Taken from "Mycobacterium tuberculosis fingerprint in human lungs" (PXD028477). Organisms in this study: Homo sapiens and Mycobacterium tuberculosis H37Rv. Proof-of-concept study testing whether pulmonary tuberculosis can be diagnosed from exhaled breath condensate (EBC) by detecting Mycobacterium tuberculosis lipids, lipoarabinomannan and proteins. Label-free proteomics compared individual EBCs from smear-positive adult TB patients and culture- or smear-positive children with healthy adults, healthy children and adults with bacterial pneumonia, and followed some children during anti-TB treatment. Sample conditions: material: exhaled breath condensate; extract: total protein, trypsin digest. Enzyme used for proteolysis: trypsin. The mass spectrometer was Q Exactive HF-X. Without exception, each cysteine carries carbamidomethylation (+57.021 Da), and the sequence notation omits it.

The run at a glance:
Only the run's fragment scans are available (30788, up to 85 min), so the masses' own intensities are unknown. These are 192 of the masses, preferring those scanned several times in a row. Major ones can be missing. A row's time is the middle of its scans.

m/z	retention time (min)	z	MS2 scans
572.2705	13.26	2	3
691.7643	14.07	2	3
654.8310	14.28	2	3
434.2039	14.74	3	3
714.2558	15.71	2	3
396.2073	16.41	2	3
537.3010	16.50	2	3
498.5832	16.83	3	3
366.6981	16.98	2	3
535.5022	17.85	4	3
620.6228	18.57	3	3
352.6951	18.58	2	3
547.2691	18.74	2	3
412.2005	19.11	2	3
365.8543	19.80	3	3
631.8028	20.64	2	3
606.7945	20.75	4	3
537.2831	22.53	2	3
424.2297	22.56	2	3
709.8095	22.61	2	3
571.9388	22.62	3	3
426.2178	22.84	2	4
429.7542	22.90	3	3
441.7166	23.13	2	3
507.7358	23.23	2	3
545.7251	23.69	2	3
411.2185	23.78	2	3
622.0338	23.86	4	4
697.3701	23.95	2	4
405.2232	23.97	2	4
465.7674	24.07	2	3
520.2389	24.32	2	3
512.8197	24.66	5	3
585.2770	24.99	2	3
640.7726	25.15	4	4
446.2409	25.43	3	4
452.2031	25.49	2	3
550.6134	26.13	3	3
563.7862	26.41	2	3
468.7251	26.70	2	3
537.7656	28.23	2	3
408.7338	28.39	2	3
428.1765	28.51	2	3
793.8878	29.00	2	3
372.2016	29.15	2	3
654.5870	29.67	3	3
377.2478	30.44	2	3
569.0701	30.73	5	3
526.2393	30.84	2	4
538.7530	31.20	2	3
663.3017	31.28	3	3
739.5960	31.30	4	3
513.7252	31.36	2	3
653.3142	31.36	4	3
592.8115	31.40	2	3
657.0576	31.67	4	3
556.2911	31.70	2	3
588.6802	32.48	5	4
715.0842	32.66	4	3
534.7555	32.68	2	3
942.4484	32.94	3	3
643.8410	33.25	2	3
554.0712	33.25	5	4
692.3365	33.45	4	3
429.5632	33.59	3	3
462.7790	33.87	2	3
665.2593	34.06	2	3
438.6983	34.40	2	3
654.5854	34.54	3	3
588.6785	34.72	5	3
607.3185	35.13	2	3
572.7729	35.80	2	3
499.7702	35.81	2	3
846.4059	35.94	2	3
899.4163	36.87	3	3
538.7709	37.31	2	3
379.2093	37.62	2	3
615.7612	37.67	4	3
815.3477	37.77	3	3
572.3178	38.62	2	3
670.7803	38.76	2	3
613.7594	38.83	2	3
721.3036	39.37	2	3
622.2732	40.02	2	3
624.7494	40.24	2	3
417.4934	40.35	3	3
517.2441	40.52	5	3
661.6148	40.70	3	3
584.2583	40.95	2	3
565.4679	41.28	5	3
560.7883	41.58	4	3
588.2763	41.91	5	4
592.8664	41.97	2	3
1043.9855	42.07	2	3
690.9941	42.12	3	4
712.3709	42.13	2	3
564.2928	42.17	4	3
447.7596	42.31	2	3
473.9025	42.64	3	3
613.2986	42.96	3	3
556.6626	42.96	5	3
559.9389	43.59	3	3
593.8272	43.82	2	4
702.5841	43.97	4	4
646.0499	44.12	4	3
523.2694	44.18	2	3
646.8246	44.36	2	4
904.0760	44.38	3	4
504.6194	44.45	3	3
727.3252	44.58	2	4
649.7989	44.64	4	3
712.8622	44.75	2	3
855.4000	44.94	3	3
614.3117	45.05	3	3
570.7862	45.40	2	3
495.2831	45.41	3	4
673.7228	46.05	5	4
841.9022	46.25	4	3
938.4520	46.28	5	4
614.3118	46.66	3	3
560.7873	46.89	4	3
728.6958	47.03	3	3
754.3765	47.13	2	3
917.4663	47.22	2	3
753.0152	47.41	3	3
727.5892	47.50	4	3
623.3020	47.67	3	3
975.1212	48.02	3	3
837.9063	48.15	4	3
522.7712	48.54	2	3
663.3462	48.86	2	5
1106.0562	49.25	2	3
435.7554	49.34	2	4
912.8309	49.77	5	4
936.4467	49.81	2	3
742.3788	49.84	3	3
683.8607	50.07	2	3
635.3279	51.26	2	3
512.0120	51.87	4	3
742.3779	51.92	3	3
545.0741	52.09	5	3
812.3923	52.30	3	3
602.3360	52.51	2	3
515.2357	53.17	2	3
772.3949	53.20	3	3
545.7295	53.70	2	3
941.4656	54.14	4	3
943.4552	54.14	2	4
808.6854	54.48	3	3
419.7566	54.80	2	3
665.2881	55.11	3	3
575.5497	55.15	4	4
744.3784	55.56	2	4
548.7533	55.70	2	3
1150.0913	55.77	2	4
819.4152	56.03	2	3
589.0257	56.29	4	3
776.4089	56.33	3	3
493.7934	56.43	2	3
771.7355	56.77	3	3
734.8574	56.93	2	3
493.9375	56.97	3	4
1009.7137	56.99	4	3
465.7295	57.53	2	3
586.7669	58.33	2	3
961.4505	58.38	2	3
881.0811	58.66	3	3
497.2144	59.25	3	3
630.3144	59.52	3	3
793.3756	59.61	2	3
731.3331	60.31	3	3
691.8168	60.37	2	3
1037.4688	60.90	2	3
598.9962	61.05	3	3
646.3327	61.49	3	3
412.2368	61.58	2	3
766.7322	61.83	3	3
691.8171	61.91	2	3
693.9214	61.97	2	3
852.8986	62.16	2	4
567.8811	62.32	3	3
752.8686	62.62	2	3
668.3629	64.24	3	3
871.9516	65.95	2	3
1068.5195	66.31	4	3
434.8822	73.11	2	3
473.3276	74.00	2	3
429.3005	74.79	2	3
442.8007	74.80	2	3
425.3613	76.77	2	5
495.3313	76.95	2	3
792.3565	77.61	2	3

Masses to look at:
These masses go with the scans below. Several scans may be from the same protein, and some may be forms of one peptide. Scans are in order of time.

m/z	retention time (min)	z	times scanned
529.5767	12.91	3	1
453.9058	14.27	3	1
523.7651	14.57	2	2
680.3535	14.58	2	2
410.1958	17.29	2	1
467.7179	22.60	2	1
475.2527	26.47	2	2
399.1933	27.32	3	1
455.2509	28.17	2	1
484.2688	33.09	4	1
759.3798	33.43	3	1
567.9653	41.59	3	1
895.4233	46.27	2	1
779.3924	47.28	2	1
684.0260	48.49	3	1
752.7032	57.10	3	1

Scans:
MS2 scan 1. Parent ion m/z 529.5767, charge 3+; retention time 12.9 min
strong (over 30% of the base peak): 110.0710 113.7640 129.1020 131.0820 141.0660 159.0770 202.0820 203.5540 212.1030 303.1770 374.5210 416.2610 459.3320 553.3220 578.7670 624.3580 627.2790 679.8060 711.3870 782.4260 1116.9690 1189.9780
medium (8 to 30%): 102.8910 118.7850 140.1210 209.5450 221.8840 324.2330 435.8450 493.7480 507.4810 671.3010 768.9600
Hits:
- ASASNGSDDASAHIQR (prob. 0.99)
Peak assignments: 110.0710 imm H, 131.0820 a2, 141.0660 b2-H2O, 159.0770 b2, 202.0820 int SN, 212.1030 b3-H2O, 303.1770 y2, 416.2610 y3, 553.3220 y4, 578.7670 y11²⁺, 624.3580 y5, 627.2790 y12-NH3²⁺, 711.3870 y6, 782.4260 y7

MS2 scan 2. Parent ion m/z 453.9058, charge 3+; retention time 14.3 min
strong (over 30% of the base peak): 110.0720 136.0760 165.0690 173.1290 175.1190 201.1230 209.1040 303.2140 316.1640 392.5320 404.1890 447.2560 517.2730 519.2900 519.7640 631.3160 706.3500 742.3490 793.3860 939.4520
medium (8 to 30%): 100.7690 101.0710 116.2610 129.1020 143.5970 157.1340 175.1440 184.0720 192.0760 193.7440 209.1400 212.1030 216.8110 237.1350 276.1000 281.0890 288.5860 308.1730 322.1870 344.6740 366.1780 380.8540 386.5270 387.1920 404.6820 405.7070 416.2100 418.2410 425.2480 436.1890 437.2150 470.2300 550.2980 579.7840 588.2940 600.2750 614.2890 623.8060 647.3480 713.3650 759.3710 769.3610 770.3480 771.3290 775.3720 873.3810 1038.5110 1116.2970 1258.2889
Hits:
- IAHVEYQTDKR (prob. 0.99)
Peak assignments: 101.0710 imm Q, 110.0720 imm H, 136.0760 imm Y, 143.5970 y2-NH3²⁺, 157.1340 a2, 175.1190 y1, 303.2140 y2, 308.1730 int AHV, 322.1870 b3, 366.1780 int HVE, 392.5320 y9³⁺, 405.7070 y6²⁺, 416.2100 y10³⁺, 418.2410 y3, 437.2150 int AHVE, 470.2300 y7²⁺, 519.2900 y4, 519.7640 y8²⁺, 550.2980 b5, 579.7840 y9-NH3²⁺, 588.2940 y9²⁺, 623.8060 y10²⁺, 647.3480 y5, 713.3650 b6, 793.3860 y6-NH3, 939.4520 y7

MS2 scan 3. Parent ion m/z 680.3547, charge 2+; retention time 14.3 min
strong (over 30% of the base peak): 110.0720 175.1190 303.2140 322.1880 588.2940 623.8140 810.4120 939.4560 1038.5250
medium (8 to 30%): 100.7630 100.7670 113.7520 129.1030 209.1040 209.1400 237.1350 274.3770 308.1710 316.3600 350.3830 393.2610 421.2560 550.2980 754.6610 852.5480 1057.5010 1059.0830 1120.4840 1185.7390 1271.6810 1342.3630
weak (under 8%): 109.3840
Same neutral mass as scan 2, in a different charge state and at about the same time. Recurring here: that scan's b3, b5, y1, y2, y7, y9²⁺ and y10²⁺.
Hits:
- IAHVEYQTDKR (prob. 0.99)
Peak assignments: 110.0720 imm H, 175.1190 y1, 209.1040 int AH, 209.1400 int HV-CO, 237.1350 int HV, 303.2140 y2, 308.1710 int AHV, 322.1880 b3, 393.2610 a4, 421.2560 b4, 550.2980 b5, 588.2940 y9²⁺, 623.8140 y10²⁺, 810.4120 y6, 939.4560 y7, 1038.5250 y8, 1057.5010 b9

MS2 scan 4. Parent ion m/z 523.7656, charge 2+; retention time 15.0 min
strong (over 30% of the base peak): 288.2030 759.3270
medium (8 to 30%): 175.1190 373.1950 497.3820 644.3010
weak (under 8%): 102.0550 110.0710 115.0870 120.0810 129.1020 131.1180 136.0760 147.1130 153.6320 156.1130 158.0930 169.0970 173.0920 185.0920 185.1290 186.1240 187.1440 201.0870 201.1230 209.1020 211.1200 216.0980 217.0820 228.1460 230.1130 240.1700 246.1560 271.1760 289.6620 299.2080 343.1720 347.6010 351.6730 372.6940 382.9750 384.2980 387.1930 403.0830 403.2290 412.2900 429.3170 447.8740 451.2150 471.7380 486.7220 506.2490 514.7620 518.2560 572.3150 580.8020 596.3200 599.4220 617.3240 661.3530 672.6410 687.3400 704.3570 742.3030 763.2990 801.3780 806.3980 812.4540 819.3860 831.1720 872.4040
Hits:
- ARDSVDDIR (prob. 0.99)
Peak assignments: 158.0930 y1-NH3, 175.1190 y1, 211.1200 b2-NH3, 228.1460 b2, 271.1760 y2-NH3, 288.2030 y2, 343.1720 b3, 403.2290 y3, 514.7620 precursor-H2O²⁺, 518.2560 y4, 617.3240 y5, 644.3010 b6, 704.3570 y6, 742.3030 b7-NH3, 759.3270 b7, 801.3780 y7-H2O, 819.3860 y7, 872.4040 b8

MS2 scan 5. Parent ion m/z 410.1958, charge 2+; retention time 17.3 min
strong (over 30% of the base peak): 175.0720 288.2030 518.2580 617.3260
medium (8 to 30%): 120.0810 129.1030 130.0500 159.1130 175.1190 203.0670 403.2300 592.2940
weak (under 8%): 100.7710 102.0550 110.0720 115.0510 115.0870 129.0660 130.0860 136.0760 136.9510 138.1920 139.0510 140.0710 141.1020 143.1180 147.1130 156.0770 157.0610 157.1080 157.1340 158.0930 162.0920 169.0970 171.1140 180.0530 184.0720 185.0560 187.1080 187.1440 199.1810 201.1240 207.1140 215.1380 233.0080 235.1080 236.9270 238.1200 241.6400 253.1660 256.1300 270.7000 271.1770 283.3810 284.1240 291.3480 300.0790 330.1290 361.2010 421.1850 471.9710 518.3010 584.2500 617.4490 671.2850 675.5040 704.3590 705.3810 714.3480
Against scan 4, the neutral mass is about 227.14 Da lighter. Recurring here: that scan's y1, y2, y3, y4, y5 and y6.
Hits:
- DSVDDIR (prob. 0.99)
Peak assignments: 157.1080 y1-H2O, 158.0930 y1-NH3, 159.1130 int SV-CO, 169.0970 int SV-H2O, 175.0720 a2, 175.1190 y1, 185.0560 b2-H2O, 187.1080 int SV, 203.0670 b2, 271.1770 y2-NH3, 284.1240 b3-H2O, 288.2030 y2, 330.1290 int VDD, 403.2300 y3, 518.2580 y4, 617.3260 y5, 704.3590 y6

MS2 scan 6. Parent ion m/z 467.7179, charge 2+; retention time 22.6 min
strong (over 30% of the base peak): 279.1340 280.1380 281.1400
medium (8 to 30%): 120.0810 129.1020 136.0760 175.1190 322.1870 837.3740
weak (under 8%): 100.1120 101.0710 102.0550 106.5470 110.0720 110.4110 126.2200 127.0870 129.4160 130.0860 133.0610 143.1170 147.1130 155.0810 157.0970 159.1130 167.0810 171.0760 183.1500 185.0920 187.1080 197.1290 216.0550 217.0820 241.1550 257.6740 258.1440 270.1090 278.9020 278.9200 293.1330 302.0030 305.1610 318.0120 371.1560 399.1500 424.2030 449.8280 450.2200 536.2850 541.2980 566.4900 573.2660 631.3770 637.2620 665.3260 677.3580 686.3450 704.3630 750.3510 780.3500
Hits:
- PGDEVDFR (prob. 0.99)
Peak assignments: 102.0550 imm E, 120.0810 imm F, 127.0870 a2, 155.0810 b2, 175.1190 y1, 270.1090 b3, 305.1610 y2-NH3, 322.1870 y2, 371.1560 a4, 399.1500 b4, 536.2850 y4, 665.3260 y5, 780.3500 y6, 837.3740 y7

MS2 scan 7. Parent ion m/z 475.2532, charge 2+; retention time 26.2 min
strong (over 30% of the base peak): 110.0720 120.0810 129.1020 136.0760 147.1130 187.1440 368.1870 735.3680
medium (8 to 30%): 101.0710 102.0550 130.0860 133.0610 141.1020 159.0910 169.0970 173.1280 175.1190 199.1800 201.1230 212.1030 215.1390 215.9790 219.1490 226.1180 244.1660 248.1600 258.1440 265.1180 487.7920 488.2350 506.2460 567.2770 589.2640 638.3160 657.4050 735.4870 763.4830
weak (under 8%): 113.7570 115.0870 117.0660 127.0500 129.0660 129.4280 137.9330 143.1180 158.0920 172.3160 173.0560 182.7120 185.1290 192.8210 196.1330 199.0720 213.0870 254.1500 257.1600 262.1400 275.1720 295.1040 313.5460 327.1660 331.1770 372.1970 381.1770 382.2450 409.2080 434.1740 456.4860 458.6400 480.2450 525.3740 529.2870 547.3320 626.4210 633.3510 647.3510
Hits:
- TIPASAFDK (prob. 0.99)
Peak assignments: 120.0810 imm F, 129.1020 y1-H2O, 130.0860 y1-NH3, 147.1130 y1, 187.1440 a2, 215.1390 b2, 262.1400 y2, 327.1660 int PASA, 368.1870 y7²⁺, 409.2080 y3, 480.2450 y4, 567.2770 y5, 589.2640 int PASAFD, 638.3160 y6, 735.3680 y7

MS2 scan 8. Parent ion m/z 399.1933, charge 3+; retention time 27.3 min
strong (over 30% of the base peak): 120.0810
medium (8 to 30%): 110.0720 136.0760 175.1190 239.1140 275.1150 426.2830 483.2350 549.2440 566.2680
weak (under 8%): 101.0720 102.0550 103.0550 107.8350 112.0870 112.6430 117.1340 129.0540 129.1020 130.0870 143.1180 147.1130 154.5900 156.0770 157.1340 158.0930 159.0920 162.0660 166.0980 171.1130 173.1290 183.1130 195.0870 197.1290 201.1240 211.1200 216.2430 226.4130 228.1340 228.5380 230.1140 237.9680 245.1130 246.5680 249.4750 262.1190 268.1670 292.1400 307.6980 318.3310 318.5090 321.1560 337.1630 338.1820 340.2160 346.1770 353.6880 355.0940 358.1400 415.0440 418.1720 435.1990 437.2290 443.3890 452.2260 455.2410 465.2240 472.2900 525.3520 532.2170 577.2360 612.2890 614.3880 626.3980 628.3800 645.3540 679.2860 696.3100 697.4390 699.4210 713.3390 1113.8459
Hits:
- HTPFFNNYR (prob. 0.99)
Peak assignments: 110.0720 imm H, 112.0870 imm R-NH3, 120.0810 imm F, 136.0760 imm Y, 158.0930 y1-NH3, 175.1190 y1, 211.1200 a2, 239.1140 b2, 262.1190 int FN, 321.1560 y2-NH3, 338.1820 y2, 346.1770 int TPF, 435.1990 y3-NH3, 452.2260 y3, 455.2410 a4, 465.2240 b4-H2O, 483.2350 b4, 549.2440 y4-NH3, 566.2680 y4, 612.2890 b5-H2O, 696.3100 y5-NH3, 713.3390 y5

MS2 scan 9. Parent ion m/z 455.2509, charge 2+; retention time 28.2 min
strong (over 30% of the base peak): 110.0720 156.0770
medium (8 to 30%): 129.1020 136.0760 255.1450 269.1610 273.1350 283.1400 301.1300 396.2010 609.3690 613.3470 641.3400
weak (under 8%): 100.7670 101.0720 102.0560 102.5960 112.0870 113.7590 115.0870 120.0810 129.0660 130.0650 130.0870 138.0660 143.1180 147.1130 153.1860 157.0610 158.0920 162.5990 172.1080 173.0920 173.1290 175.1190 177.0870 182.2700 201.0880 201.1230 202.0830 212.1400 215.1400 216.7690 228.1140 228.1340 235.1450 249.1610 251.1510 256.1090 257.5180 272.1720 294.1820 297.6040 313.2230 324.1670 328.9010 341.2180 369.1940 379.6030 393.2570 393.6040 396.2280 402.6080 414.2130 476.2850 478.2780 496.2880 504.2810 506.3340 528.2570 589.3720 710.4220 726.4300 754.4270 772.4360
Hits:
- HYIGGLLH (prob. 0.99)
Peak assignments: 110.0720 imm H, 136.0760 imm Y, 138.0660 y1-H2O, 156.0770 y1, 228.1340 int IGG, 251.1510 y2-H2O, 269.1610 y2, 273.1350 a2, 301.1300 b2, 341.2180 int IGGL, 396.2010 b3-H2O, 414.2130 b3, 496.2880 y5, 528.2570 b5, 609.3690 y6, 613.3470 a6, 641.3400 b6, 726.4300 a7, 754.4270 b7, 772.4360 y7

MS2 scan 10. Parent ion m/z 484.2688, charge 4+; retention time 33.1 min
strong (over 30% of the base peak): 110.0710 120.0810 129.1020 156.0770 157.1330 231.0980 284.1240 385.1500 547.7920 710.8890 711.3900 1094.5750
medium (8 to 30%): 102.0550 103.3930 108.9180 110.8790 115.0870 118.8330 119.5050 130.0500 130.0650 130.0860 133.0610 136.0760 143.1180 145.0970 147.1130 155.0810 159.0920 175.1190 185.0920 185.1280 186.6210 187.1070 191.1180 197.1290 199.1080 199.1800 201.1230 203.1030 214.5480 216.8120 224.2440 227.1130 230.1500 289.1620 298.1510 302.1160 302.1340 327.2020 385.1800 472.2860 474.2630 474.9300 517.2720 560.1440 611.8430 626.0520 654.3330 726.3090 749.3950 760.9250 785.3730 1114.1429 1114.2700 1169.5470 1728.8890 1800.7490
Hits:
- IATEVPTKPVIMHVEGGR (prob. 0.99)
Peak assignments: 102.0550 imm E, 110.0710 imm H, 157.1330 a2, 175.1190 y1, 185.1280 b2, 284.1240 int ATE-H2O, 289.1620 y3, 302.1340 int ATE, 327.2020 int PTK, 474.2630 y13³⁺, 517.2720 y5, 547.7920 y10²⁺, 611.8430 y11²⁺, 654.3330 y6, 710.8890 y13²⁺, 711.3900 y13²⁺ M+1, 785.3730 y7, 1094.5750 y10

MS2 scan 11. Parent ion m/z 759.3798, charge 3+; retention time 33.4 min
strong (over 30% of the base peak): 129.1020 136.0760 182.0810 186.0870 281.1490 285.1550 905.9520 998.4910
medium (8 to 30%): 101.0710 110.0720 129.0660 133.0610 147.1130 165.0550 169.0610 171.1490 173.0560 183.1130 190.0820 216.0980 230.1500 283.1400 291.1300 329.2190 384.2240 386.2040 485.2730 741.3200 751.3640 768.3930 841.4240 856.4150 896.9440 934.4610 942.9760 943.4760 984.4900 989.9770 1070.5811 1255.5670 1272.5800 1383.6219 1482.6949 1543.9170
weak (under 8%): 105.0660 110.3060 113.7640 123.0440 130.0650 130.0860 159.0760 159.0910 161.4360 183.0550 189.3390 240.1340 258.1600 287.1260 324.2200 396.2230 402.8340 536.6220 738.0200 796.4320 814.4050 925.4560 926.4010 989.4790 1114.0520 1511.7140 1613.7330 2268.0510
Hits:
- GQVVTKPGTTTPHTEFEGQVY (prob. 0.99)
Peak assignments: 101.0710 imm Q, 110.0720 imm H, 136.0760 imm Y, 159.0760 int GT, 169.0610 b2-NH3, 182.0810 y1, 186.0870 b2, 230.1500 int TK, 281.1490 y2, 285.1550 b3, 329.2190 int VTK, 384.2240 b4, 485.2730 b5, 741.3200 int PHTEFE, 841.4240 b16²⁺, 896.9440 b17-H2O²⁺, 905.9520 b17²⁺, 925.4560 b18-H2O²⁺, 934.4610 b18²⁺, 989.4790 b19-H2O²⁺, 989.9770 b19-NH3²⁺, 998.4910 b19²⁺, 1070.5811 b11

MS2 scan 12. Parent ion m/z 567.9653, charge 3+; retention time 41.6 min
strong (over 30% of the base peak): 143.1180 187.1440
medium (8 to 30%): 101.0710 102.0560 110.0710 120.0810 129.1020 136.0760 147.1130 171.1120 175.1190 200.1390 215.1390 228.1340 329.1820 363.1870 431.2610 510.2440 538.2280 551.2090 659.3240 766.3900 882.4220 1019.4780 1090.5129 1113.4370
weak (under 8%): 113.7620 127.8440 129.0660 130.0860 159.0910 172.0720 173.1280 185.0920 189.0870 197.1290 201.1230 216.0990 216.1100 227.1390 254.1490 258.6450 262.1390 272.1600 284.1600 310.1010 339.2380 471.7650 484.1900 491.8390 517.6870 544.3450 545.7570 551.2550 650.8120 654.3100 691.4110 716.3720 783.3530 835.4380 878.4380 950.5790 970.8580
Hits:
- GITINIAHVEYQTDK (prob. 0.99)
Peak assignments: 101.0710 imm Q, 102.0560 imm E, 110.0710 imm H, 129.1020 y1-H2O, 130.0860 y1-NH3, 136.0760 imm Y, 143.1180 a2, 147.1130 y1, 171.1120 b2, 187.1440 int IT-CO, 197.1290 int IT-H2O, 200.1390 int IN-CO, 215.1390 int IT, 228.1340 int IN, 254.1490 b3-H2O, 262.1390 y2, 272.1600 b3, 329.1820 int TIN, 363.1870 y3, 510.2440 y8²⁺, 545.7570 y9²⁺, 650.8120 y11-NH3²⁺, 654.3100 y5, 659.3240 y11²⁺, 766.3900 y13²⁺, 783.3530 y6, 882.4220 y7, 1019.4780 y8, 1090.5129 y9

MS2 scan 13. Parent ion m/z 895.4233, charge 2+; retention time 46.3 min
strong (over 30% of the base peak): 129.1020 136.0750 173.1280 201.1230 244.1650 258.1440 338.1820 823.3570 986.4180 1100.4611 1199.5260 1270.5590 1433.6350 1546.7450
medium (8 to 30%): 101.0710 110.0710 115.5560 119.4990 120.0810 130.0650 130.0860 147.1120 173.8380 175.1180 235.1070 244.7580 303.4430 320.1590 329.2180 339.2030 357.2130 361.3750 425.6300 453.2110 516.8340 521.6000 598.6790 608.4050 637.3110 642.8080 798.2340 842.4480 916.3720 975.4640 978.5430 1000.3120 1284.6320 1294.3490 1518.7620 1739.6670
Hits:
- SIGVYAVNYPASDDYR (prob. 0.99)
Peak assignments: 136.0750 imm Y, 173.1280 a2, 175.1180 y1, 201.1230 b2, 235.1070 int YA, 258.1440 b3, 320.1590 int GVY, 329.2180 a4, 338.1820 y2, 339.2030 b4-H2O, 357.2130 b4, 453.2110 y3, 823.3570 y7, 986.4180 y8, 1100.4611 y9, 1199.5260 y10, 1270.5590 y11, 1433.6350 y12

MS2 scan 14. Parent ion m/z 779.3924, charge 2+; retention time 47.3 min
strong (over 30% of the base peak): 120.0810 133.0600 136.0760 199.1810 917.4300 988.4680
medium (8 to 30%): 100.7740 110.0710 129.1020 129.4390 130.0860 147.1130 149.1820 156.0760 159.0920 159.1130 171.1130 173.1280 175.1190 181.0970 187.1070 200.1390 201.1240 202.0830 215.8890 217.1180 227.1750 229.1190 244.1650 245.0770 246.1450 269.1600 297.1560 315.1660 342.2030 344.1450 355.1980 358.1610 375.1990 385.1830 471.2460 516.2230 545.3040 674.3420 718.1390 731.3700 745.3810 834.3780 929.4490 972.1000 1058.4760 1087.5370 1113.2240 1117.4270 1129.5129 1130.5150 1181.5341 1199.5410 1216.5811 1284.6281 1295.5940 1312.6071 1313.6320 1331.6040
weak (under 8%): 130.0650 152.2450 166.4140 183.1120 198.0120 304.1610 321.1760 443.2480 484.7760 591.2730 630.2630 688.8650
Hits:
- LLDEVAGDAEAVAER (prob. 0.99)
Peak assignments: 175.1190 y1, 199.1810 a2, 227.1750 b2, 304.1610 y2, 342.2030 b3, 344.1450 int DEV, 358.1610 int LDE, 375.1990 y3, 443.2480 a4, 471.2460 b4, 545.3040 y5, 674.3420 y6, 745.3810 y7, 917.4300 y9, 988.4680 y10, 1087.5370 y11, 1199.5410 y12-NH3, 1216.5811 y12, 1331.6040 y13

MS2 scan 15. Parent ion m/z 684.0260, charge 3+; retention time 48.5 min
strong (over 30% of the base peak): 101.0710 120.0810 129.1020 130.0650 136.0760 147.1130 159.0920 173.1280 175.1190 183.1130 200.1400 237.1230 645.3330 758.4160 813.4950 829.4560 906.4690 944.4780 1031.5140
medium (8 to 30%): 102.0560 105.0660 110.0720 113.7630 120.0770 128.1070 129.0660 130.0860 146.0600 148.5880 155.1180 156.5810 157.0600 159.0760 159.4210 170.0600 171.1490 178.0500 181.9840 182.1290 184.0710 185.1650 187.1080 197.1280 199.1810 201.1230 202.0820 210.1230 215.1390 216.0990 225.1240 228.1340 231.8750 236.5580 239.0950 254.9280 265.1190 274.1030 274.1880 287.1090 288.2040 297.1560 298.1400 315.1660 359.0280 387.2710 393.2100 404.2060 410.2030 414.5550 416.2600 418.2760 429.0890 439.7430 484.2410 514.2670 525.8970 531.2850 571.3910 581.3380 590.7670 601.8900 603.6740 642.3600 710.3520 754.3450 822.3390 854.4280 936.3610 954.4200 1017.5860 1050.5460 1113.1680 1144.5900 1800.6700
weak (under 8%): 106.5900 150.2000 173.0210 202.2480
Hits:
- TYKPYGPVLSDAINDQLR (prob. 0.99)
Peak assignments: 101.0710 imm Q, 136.0760 imm Y, 175.1190 y1, 237.1230 a2, 265.1190 b2, 274.1030 int SDA, 288.2040 y2, 393.2100 b3, 404.2060 b7²⁺, 416.2600 y3, 514.2670 y4-NH3, 531.2850 y4, 645.3330 y5, 710.3520 b6, 758.4160 y6, 829.4560 y7, 906.4690 b8, 944.4780 y8, 1031.5140 y9, 1144.5900 y10

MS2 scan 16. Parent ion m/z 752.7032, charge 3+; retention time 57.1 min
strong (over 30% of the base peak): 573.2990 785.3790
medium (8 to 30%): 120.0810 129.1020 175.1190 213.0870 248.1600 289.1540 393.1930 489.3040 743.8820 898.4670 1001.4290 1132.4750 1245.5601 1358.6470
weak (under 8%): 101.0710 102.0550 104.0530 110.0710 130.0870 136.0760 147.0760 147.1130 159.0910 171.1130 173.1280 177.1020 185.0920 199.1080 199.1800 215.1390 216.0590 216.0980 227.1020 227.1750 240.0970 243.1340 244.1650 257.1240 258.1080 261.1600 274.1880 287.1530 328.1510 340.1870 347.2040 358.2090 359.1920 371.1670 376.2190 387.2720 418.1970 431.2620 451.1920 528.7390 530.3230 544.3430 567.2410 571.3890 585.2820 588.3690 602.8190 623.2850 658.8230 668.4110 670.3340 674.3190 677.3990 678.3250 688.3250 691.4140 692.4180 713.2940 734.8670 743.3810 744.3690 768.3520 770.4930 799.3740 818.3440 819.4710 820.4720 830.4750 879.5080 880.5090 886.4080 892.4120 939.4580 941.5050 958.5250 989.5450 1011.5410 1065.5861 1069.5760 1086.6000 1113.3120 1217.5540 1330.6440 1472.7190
Hits:
- GFQSIHESDMLLLPDPETAR (prob. 0.99)
Peak assignments: 101.0710 imm Q, 102.0550 imm E, 104.0530 imm M, 110.0710 imm H, 120.0810 imm F, 175.1190 y1, 177.1020 a2, 185.0920 int PD-CO, 199.1080 int PE-CO, 199.1800 int LL-CO, 213.0870 int PD, 216.0980 int QS, 227.1020 int PE, 227.1750 int LL, 287.1530 y5²⁺, 328.1510 int PET, 347.2040 y3, 393.1930 y7²⁺, 573.2990 y5, 623.2850 b11²⁺, 670.3340 b6, 688.3250 y6, 768.3520 y7-NH3, 785.3790 y7, 799.3740 b7, 886.4080 b8, 898.4670 y8, 1001.4290 b9, 1011.5410 y9, 1132.4750 b10, 1245.5601 b11, 1330.6440 a12, 1358.6470 b12

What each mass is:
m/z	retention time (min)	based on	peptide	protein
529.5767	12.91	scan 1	ASASNGSDDASAHIQR	cut7
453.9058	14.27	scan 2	IAHVEYQTDKR	tuf
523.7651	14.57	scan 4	ARDSVDDIR	secE2
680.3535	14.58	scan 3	IAHVEYQTDKR	tuf
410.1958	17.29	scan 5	DSVDDIR	secE2
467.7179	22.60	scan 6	PGDEVDFR	fas
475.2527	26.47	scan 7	TIPASAFDK	glnA1
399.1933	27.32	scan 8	HTPFFNNYR	tuf
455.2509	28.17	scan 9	HYIGGLLH	glnA1
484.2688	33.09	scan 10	IATEVPTKPVIMHVEGGR	fas
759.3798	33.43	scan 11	GQVVTKPGTTTPHTEFEGQVY	tuf
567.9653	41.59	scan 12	GITINIAHVEYQTDK	tuf
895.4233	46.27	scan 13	SIGVYAVNYPASDDYR	cut7
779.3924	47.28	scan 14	LLDEVAGDAEAVAER	fas
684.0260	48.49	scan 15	TYKPYGPVLSDAINDQLR	fas
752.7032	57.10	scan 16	GFQSIHESDMLLLPDPETAR	glnA1

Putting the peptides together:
- Scans 1 and 13: 2 peptides of Carboxylesterase Culp1 (cut7, P9WP43, Mycobacterium tuberculosis). These scans cover residues 71-102 of its 217 residues.
- Scans 2, 3, 8, 11 and 12: 4 peptides of Elongation factor Tu (tuf, P9WNN1, Mycobacterium tuberculosis). These scans cover residues 62-77, 292-312 and 322-330 of its 396 residues.
- Scans 4 and 5: 2 peptides of Calcium dodecin (secE2, Q6MX43, Mycobacterium tuberculosis). These scans cover residues 28-36 of its 71 residues.
- Scans 6, 10, 14 and 15: 4 peptides of Probable fatty acid synthase Fas (Fatty acid synthetase) (fas, P95029, Mycobacterium tuberculosis). These scans cover residues 553-570, 698-712, 1289-1296 and 1848-1865 of its 3069 residues.
- Scans 7, 9 and 16: 3 peptides of Glutamine synthetase (glnA1, P9WN39, Mycobacterium tuberculosis). These scans cover residues 36-44, 60-79 and 304-311 of its 478 residues.